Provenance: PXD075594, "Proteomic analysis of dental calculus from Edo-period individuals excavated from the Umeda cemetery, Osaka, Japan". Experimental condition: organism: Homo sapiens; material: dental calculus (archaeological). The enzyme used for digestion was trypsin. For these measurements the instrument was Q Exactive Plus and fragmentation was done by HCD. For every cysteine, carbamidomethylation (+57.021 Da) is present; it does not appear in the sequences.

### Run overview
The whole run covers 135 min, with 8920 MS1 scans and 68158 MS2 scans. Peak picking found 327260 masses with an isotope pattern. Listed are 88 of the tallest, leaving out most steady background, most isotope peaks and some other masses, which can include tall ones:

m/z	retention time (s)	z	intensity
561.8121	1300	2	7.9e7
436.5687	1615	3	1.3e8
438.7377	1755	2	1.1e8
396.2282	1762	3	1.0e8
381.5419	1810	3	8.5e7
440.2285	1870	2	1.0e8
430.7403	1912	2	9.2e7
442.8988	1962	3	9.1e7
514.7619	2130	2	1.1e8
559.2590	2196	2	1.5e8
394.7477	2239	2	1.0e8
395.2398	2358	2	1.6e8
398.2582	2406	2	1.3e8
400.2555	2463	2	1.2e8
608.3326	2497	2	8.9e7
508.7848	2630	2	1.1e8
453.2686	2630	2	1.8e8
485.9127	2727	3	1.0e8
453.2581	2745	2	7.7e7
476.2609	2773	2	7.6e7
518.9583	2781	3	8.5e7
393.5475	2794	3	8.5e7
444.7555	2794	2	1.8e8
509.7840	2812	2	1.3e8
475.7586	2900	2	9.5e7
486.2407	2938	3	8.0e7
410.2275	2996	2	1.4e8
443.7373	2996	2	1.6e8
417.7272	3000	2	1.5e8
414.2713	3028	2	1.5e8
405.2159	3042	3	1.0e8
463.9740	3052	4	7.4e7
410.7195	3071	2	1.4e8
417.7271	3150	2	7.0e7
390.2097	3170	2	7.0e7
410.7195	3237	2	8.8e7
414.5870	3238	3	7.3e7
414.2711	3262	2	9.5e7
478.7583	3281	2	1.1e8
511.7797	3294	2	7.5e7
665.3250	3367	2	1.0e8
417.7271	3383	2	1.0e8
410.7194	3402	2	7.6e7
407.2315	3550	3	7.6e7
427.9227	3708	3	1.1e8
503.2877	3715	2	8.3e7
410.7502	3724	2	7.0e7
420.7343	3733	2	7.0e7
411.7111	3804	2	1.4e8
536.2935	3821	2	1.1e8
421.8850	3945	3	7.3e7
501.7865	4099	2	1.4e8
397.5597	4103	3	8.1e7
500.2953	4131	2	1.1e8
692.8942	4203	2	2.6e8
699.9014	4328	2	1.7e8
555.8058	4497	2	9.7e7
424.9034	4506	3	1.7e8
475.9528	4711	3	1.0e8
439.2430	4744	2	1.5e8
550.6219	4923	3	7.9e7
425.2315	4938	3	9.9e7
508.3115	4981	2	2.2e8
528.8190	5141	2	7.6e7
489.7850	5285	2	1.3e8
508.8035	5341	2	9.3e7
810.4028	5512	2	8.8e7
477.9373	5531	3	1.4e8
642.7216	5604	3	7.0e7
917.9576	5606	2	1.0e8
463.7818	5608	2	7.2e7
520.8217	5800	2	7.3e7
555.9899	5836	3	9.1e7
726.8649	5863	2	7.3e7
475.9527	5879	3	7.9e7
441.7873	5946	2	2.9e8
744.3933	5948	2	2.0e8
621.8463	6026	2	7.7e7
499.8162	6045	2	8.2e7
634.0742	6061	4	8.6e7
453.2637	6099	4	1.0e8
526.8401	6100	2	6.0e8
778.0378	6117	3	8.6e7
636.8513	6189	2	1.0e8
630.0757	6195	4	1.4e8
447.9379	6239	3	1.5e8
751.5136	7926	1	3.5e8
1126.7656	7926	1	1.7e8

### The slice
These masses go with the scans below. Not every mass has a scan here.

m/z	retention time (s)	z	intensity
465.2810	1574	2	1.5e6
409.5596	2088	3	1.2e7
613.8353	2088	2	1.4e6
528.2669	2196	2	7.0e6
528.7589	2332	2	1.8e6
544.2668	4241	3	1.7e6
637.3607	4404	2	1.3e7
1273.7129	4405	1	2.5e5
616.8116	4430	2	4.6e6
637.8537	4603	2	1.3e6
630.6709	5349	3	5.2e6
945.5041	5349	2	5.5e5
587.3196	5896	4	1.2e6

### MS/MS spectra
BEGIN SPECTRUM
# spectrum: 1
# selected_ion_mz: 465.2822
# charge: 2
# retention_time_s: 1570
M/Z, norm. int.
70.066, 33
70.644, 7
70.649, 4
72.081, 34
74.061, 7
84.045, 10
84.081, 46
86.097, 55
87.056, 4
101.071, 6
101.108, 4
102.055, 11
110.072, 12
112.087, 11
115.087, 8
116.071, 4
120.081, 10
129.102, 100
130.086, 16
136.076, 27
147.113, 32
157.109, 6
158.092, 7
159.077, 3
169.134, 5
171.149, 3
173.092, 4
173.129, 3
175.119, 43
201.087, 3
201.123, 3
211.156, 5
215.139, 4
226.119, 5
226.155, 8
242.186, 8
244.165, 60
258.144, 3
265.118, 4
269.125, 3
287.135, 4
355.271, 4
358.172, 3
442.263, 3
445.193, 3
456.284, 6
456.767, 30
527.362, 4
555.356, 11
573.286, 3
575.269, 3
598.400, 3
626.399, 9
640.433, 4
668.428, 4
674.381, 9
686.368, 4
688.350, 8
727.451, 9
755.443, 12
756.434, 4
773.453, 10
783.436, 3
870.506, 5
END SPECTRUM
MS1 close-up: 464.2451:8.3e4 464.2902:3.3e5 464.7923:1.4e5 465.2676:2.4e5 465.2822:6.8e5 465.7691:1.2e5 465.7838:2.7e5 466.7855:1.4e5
Possible peptides: none found

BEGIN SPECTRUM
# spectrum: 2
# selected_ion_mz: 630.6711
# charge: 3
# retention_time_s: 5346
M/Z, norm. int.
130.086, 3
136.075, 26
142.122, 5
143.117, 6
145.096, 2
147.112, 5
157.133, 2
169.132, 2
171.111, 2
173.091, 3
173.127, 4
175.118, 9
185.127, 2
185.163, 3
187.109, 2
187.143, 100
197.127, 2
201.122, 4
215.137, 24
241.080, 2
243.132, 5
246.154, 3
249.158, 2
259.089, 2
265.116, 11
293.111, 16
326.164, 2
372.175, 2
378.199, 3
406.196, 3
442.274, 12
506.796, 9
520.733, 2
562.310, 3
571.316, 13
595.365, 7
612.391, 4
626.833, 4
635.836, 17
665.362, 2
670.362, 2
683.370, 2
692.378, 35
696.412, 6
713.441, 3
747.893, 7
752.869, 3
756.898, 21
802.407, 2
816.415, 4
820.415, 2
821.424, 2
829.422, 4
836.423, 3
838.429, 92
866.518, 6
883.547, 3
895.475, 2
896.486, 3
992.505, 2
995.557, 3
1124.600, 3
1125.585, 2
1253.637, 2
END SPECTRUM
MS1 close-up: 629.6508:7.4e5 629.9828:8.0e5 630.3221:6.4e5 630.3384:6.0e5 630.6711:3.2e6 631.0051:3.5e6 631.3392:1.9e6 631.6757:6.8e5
Possible peptides:
#1 TIYELEEEGITPIRAR - near certain
Assigned peaks: y(1) (175.118) | y(2) (246.154) | y(5) (612.391) | y(6) (713.441) | y(8) (883.547) | y(8)^2 (442.274) | y(9)^2 (506.796) | y(10)^2 (571.316) | y(11)^2 (635.836) | y(12)^2 (692.378) | y(13)^2 (756.898) | y(14)^2 (838.429) | b(2) (215.137) | b(3) (378.199) | y(5)-NH3 (595.365) | y(6)-NH3 (696.412) | y(8)-NH3 (866.518) | y(9)-NH3 (995.557) | y(10)-NH3 (1124.600) | y(10)-H2O^2 (562.310) | y(11)-NH3 (1253.637) | y(11)-H2O^2 (626.833) | y(12)-H2O^2 (683.370) | y(13)-H2O^2 (747.893) | y(14)-H2O^2 (829.422) | b(2)-H2O (197.127) | a(2) (187.143) | int GI-CO (143.117) | int GI (171.111) | int EE-H2O (241.080) | int EL (243.132) | int EE (259.089) | int YE-CO (265.116) | int YE (293.111) | int ELE (372.175) | int IYE (406.196) | imm Y (136.075)

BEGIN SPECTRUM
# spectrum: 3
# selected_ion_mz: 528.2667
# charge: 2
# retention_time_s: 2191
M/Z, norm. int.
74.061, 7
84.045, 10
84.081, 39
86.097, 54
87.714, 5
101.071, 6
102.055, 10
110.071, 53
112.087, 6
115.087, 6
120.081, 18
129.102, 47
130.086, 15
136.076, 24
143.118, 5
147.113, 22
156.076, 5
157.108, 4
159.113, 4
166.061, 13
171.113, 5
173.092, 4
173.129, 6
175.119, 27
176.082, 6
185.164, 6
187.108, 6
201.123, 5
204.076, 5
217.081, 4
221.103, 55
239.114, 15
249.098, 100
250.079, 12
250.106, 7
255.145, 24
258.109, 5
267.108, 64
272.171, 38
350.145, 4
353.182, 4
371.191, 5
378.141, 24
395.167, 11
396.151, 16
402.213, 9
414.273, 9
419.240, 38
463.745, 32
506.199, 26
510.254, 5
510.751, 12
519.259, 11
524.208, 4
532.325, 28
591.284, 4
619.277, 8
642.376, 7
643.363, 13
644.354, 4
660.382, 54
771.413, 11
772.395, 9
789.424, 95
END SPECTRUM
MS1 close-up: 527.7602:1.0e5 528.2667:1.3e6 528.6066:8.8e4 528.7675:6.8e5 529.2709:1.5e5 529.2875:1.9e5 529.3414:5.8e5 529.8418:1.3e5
Possible peptides:
#1 EHEQIFPR - near certain
Assigned peaks: y(1) (175.119) | y(2) (272.171) | y(3) (419.240) | y(4) (532.325) | y(5) (660.382) | y(6) (789.424) | y(7)^2 (463.745) | b(2) (267.108) | b(3) (396.151) | b(4) (524.208) | y(1)-H2O (157.108) | y(2)-NH3 (255.145) | y(3)-NH3 (402.213) | y(6)-H2O (771.413) | y(6)-NH3 (772.395) | b(2)-H2O (249.098) | b(3)-H2O (378.141) | b(4)-H2O (506.199) | b(5)-H2O (619.277) | a(1) (102.055) | a(2) (239.114) | p-H2O^2 (519.259) | int EQ (258.109) | int EQI-H2O (353.182) | int EQI (371.191) | int HEQ (395.167) | imm E-H2O (84.045) | imm L/I (86.097) | imm Q (101.071) | imm H (110.071) | imm R-NH3 (112.087) | imm F (120.081)

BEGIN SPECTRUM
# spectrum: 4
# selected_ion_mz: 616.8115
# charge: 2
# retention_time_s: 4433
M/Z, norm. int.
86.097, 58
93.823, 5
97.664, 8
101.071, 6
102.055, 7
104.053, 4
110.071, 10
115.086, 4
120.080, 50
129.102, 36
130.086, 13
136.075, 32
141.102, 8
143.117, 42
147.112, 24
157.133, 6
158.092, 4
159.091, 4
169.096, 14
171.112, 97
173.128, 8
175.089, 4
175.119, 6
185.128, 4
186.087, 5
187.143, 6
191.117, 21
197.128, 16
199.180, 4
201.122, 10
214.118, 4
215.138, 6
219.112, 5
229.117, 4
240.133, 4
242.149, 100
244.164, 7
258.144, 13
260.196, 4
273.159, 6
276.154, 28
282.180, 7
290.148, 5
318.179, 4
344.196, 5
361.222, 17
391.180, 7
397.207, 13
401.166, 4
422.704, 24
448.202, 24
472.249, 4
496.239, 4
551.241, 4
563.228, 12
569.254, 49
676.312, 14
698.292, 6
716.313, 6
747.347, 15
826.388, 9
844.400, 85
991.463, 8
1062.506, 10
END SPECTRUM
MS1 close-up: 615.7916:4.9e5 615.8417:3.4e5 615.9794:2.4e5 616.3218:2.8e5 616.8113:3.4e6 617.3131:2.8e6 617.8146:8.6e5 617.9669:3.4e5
Possible peptides:
#1 VAAFPALN(+0.98)GDEK - near certain
Assigned peaks: y(1) (147.112) | y(2) (276.154) | y(3) (391.180) | y(4) (448.202) | y(5) (563.228) | y(6) (676.312) | y(7) (747.347) | y(8) (844.400) | y(8)^2 (422.704) | y(9) (991.463) | y(9)^2 (496.239) | y(10) (1062.506) | b(2) (171.112) | b(3) (242.149) | y(1)-H2O (129.102) | y(1)-NH3 (130.086) | y(2)-H2O (258.144) | y(8)-H2O (826.388) | a(2) (143.117) | int PA-CO (141.102) | int AL-CO (157.133) | int PA (169.096) | int AL (185.128) | int AF-CO (191.117) | int LN(+0.98)-CO (201.122) | int AF (219.112) | int LN(+0.98) (229.117) | int PAL (282.180) | int AAF (290.148) | int PALN(+0.98) (397.207) | int LN(+0.98)GD (401.166) | int PALN(+0.98)GD (569.254) | imm L/I (86.097) | imm E (102.055) | imm F (120.080)

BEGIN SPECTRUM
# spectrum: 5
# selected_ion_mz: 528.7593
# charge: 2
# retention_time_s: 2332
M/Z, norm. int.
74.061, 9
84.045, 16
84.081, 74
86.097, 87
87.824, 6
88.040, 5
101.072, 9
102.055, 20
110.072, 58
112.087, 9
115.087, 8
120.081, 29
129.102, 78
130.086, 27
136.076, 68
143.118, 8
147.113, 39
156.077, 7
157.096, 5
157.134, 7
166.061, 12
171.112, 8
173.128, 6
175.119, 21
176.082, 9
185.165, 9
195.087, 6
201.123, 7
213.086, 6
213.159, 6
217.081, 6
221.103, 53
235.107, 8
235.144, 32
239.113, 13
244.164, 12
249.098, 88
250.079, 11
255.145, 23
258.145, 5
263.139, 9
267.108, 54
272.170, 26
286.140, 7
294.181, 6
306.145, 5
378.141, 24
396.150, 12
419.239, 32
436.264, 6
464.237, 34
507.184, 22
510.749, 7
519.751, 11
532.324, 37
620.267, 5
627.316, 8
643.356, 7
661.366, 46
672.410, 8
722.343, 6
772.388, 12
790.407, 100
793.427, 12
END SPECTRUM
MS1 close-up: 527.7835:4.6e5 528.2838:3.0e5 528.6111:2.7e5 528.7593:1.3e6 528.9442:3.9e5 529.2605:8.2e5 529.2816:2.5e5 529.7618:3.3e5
Compared with scan 3, this peptide measures about 0.99 Da heavier. Shared peaks include scan 3's b(2), b(3), y(1), y(2), y(3) and y(4). Shifted by that mass, divided by the ion's charge: that scan's y(5) to 661.366, y(6) to 790.407, y(7)^2 to 464.237.
Possible peptides:
#1 EHEQ(+0.98)IFPR - near certain
Assigned peaks: y(1) (175.119) | y(2) (272.170) | y(3) (419.239) | y(4) (532.324) | y(5) (661.366) | y(6) (790.407) | y(7)^2 (464.237) | b(2) (267.108) | b(3) (396.150) | y(2)-NH3 (255.145) | b(2)-H2O (249.098) | b(3)-H2O (378.141) | b(4)-H2O (507.184) | b(5)-H2O (620.267) | a(1) (102.055) | a(2) (239.113) | p-H2O^2 (519.751) | imm E-H2O (84.045) | imm L/I (86.097) | imm H (110.072) | imm R-NH3 (112.087) | imm F (120.081)

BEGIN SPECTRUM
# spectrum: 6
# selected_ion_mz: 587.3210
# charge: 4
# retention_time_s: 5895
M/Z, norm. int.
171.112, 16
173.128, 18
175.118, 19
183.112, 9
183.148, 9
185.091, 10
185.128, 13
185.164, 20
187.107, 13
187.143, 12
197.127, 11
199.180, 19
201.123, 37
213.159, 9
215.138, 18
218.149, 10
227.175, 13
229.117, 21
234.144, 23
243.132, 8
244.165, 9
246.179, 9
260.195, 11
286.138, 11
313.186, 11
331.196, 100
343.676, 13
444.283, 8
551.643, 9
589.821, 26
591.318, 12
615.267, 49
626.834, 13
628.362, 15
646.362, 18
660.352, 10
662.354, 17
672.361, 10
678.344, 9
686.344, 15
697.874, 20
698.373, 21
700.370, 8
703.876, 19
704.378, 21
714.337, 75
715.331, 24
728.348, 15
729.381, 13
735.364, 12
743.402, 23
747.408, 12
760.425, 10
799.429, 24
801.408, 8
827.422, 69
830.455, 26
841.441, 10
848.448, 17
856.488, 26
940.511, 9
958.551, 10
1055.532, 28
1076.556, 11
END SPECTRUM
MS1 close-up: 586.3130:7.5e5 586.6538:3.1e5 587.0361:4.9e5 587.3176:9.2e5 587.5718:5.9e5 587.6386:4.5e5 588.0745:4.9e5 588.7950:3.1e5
Possible peptides:
#1 VDRDEVLLDIGYKTEGVIPSK - near certain
Assigned peaks: y(2) (234.144) | y(3) (331.196) | y(4) (444.283) | y(8) (830.455) | y(9) (958.551) | y(11)^2 (589.821) | y(12)^2 (646.362) | y(13)^2 (703.876) | y(14)^2 (760.425) | b(5) (615.267) | b(6) (714.337) | b(7) (827.422) | b(8) (940.511) | b(9) (1055.532) | y(3)-H2O (313.186) | b(12)-NH3^2 (686.344) | a(2) (187.107) | a(7) (799.429) | int IG (171.112) | int PS (185.091) | int VL-CO (185.164) | int LL-CO (199.180) | int EV-CO (201.123) | int VL (213.159) | int LL (227.175) | int EV (229.117) | int DIG (286.138) | y(13)^2 M+1 (704.378)

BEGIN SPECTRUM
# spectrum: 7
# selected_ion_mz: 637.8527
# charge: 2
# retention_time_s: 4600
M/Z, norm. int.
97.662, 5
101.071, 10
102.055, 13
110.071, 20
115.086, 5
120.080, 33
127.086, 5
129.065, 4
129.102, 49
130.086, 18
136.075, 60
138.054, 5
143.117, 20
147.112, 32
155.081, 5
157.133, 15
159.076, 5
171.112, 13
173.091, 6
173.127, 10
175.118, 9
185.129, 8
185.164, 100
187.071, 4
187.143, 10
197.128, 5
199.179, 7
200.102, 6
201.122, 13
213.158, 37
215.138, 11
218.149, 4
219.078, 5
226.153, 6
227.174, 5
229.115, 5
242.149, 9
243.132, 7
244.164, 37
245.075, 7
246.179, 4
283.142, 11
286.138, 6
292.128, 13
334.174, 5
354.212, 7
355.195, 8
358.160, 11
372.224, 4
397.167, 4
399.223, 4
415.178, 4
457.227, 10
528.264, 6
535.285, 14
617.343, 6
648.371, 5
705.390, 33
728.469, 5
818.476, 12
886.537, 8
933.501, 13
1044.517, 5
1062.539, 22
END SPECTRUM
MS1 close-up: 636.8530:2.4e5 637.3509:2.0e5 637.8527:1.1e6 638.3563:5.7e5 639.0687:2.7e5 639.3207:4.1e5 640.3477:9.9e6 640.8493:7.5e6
Possible peptides:
#1 VIEN(+0.98)IGIYQPK - near certain
Assigned peaks: y(1) (147.112) | y(2) (244.164) | y(3) (372.224) | y(4) (535.285) | y(5) (648.371) | y(6) (705.390) | y(7) (818.476) | y(8) (933.501) | y(9) (1062.539) | b(2) (213.158) | b(4) (457.227) | y(1)-H2O (129.102) | y(1)-NH3 (130.086) | y(2)-H2O (226.153) | y(3)-H2O (354.212) | y(3)-NH3 (355.195) | a(2) (185.164) | int IG-CO (143.117) | int IG (171.112) | int N(+0.98)I-CO (201.122) | int IE-CO (215.138) | int N(+0.98)I (229.115) | int IE (243.132) | int EN(+0.98) (245.075) | int N(+0.98)IG (286.138) | int YQ (292.128) | int GIY (334.174) | int IEN(+0.98) (358.160) | int N(+0.98)IGI (399.223) | int EN(+0.98)IG (415.178) | imm Q (101.071) | imm E (102.055) | imm Y (136.075)

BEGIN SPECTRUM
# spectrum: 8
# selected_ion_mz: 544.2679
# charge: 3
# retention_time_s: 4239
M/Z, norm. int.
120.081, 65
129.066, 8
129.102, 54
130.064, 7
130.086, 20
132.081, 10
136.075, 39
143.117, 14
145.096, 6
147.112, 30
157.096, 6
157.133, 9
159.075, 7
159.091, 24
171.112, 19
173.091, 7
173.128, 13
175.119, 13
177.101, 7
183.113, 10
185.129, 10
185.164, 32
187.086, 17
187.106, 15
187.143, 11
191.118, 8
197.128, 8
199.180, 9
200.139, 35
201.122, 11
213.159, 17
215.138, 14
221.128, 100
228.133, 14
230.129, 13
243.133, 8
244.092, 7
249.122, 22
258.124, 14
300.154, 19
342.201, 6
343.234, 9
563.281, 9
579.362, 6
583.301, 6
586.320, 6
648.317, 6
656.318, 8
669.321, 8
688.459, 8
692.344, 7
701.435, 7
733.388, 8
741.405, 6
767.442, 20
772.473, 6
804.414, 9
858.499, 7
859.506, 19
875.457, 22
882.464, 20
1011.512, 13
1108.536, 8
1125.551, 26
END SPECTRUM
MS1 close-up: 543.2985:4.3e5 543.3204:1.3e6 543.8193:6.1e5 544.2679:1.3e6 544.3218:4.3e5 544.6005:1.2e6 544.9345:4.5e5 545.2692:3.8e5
Possible peptides:
#1 TFAWNEDSTYIRK - near certain
Assigned peaks: y(1) (147.112) | y(4) (579.362) | y(6) (767.442) | y(7) (882.464) | y(8) (1011.512) | y(9) (1125.551) | y(9)^2 (563.281) | y(10)^2 (656.318) | b(2) (249.122) | y(1)-H2O (129.102) | y(1)-NH3 (130.086) | y(3)-NH3^2 (200.139) | y(9)-NH3 (1108.536) | a(2) (221.128) | int AW-CO (230.129) | int NE (244.092) | int AW (258.124) | imm F (120.081) | imm Y (136.075) | imm W (159.091)

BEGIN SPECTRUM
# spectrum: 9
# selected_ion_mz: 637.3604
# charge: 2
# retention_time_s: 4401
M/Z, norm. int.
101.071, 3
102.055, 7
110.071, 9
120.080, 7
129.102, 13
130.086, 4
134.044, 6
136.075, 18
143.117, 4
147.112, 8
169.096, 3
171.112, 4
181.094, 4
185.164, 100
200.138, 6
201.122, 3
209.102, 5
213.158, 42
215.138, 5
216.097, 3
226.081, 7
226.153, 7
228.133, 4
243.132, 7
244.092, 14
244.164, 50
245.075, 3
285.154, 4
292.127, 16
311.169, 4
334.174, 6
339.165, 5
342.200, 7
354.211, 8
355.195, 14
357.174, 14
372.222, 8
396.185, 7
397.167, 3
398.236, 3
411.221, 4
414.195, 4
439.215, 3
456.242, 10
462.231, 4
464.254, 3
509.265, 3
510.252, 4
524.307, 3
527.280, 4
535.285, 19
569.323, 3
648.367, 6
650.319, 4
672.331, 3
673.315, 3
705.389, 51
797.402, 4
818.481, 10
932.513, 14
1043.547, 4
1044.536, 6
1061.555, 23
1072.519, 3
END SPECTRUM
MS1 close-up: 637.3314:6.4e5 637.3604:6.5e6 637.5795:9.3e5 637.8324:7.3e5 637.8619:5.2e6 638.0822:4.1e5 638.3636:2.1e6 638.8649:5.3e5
Compared with scan 7, this peptide measures about 0.98 Da lighter. Recurring here: scan 7's b(2), y(1), y(2), y(3), y(4), y(5) and y(6). Moved by the same mass: that scan's b(4) to 456.242, y(8) to 932.513, y(9) to 1061.555.
Possible peptides:
#1 VIENIGIYQPK - near certain
Assigned peaks: y(1) (147.112) | y(2) (244.164) | y(3) (372.222) | y(4) (535.285) | y(5) (648.367) | y(6) (705.389) | y(8) (932.513) | y(9) (1061.555) | b(2) (213.158) | b(3) (342.200) | b(4) (456.242) | b(5) (569.323) | y(1)-H2O (129.102) | y(1)-NH3 (130.086) | y(2)-H2O (226.153) | y(3)-H2O (354.211) | y(3)-NH3 (355.195) | y(9)-H2O (1043.547) | y(9)-NH3 (1044.536) | b(4)-NH3 (439.215) | a(2) (185.164) | int IG-CO (143.117) | int IG (171.112) | int NI-CO (200.138) | int IE-CO (215.138) | int EN-CO (216.097) | int EN-H2O (226.081) | int NI (228.133) | int IE (243.132) | int EN (244.092) | int NIG (285.154) | int YQ (292.127) | int GIY (334.174) | int IEN-H2O (339.165) | int IEN (357.174) | int NIGI (398.236) | int ENIG (414.195) | int GIYQ (462.231) | imm Q (101.071) | imm E (102.055) | imm Y (136.075)

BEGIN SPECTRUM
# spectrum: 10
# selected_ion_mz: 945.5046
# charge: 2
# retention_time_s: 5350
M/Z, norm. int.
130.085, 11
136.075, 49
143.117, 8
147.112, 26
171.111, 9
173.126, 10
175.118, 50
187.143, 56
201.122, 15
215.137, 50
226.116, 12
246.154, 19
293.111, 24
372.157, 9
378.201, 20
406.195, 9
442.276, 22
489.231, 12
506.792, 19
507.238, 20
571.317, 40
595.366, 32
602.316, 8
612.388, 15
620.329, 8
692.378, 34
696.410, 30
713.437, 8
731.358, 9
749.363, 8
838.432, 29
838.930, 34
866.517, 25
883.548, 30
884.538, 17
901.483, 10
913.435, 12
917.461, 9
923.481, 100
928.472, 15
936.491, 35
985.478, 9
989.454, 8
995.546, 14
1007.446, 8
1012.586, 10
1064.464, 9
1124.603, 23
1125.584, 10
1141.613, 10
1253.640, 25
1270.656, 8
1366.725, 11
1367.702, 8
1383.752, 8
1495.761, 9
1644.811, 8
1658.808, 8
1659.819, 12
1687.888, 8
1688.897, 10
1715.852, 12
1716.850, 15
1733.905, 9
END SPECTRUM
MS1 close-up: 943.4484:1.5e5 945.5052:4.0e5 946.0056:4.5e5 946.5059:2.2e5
The same neutral mass as scan 2, at another charge and at about the same time. The peaks in common include that scan's y(5), y(6), y(8), y(8)^2, y(9)^2, y(10)^2, y(12)^2 and y(14)^2.
Possible peptides:
#1 TIYELEEEGITPIRAR - near certain
Assigned peaks: y(1) (175.118) | y(2) (246.154) | y(5) (612.388) | y(6) (713.437) | y(8) (883.548) | y(8)^2 (442.276) | y(9) (1012.586) | y(9)^2 (506.792) | y(10) (1141.613) | y(10)^2 (571.317) | y(11) (1270.656) | y(12) (1383.752) | y(12)^2 (692.378) | y(14)^2 (838.432) | b(2) (215.137) | b(3) (378.201) | b(4) (507.238) | b(5) (620.329) | b(6) (749.363) | b(8) (1007.446) | b(9) (1064.464) | b(14) (1644.811) | b(15) (1715.852) | y(5)-NH3 (595.366) | y(6)-NH3 (696.410) | y(8)-NH3 (866.517) | y(9)-NH3 (995.546) | y(10)-NH3 (1124.603) | y(11)-NH3 (1253.640) | y(12)-NH3 (1366.725) | y(13)-NH3 (1495.761) | y(14)-NH3 (1658.808) | b(4)-H2O (489.231) | b(5)-H2O (602.316) | b(6)-H2O (731.358) | b(8)-H2O (989.454) | a(2) (187.143) | a(15) (1687.888) | p-H2O^2 (936.491) | int GI-CO (143.117) | int GI (171.111) | int YE (293.111) | int IYE (406.195) | imm Y (136.075) | y(14)^2 M+1 (838.930) | y(14)-NH3 M+1 (1659.819) | a(15) M+1 (1688.897) | b(15) M+1 (1716.850)

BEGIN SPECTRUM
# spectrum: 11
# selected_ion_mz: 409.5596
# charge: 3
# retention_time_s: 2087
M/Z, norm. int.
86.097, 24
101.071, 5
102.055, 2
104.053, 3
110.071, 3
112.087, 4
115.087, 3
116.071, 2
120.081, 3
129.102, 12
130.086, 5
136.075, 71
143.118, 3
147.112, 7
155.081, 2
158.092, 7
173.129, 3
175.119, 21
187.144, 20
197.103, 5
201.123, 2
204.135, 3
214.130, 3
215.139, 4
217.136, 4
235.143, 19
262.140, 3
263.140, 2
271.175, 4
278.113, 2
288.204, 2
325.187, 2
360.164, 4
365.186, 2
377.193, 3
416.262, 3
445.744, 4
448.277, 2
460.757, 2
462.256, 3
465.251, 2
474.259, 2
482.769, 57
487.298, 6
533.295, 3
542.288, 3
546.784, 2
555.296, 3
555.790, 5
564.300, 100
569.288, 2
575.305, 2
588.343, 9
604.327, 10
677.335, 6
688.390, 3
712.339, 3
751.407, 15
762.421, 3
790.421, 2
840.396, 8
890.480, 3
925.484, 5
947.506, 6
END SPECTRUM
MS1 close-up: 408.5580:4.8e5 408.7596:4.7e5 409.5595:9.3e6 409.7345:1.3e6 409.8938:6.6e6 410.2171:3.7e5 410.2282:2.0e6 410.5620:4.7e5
Possible peptides:
#1 VYGRYTAQIR - near certain
Assigned peaks: y(1) (175.119) | y(2) (288.204) | y(3) (416.262) | y(4) (487.298) | y(5) (588.343) | y(6) (751.407) | y(8)^2 (482.769) | y(9)^2 (564.300) | b(2) (263.140) | y(1)-NH3 (158.092) | y(2)-NH3 (271.175) | y(7)-NH3 (890.480) | y(7)-NH3^2 (445.744) | y(8)-NH3 (947.506) | y(8)-NH3^2 (474.259) | y(9)-H2O^2 (555.296) | y(9)-NH3^2 (555.790) | a(2) (235.143) | int GR (214.130) | int YGR (377.193) | imm L/I (86.097) | imm Q (101.071) | imm R-NH3 (112.087) | imm Y (136.075)

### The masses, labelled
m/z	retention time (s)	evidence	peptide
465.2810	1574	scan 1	unknown
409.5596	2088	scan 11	VYGRYTAQIR
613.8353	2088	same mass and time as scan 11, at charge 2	VYGRYTAQIR
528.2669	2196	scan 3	EHEQIFPR
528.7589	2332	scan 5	EHEQ(+0.98)IFPR
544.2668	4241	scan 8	TFAWNEDSTYIRK
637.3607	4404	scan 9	VIENIGIYQPK
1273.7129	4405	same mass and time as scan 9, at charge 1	VIENIGIYQPK
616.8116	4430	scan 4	VAAFPALN(+0.98)GDEK
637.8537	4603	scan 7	VIEN(+0.98)IGIYQPK
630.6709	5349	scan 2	TIYELEEEGITPIRAR
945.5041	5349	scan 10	TIYELEEEGITPIRAR
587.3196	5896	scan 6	VDRDEVLLDIGYKTEGVIPSK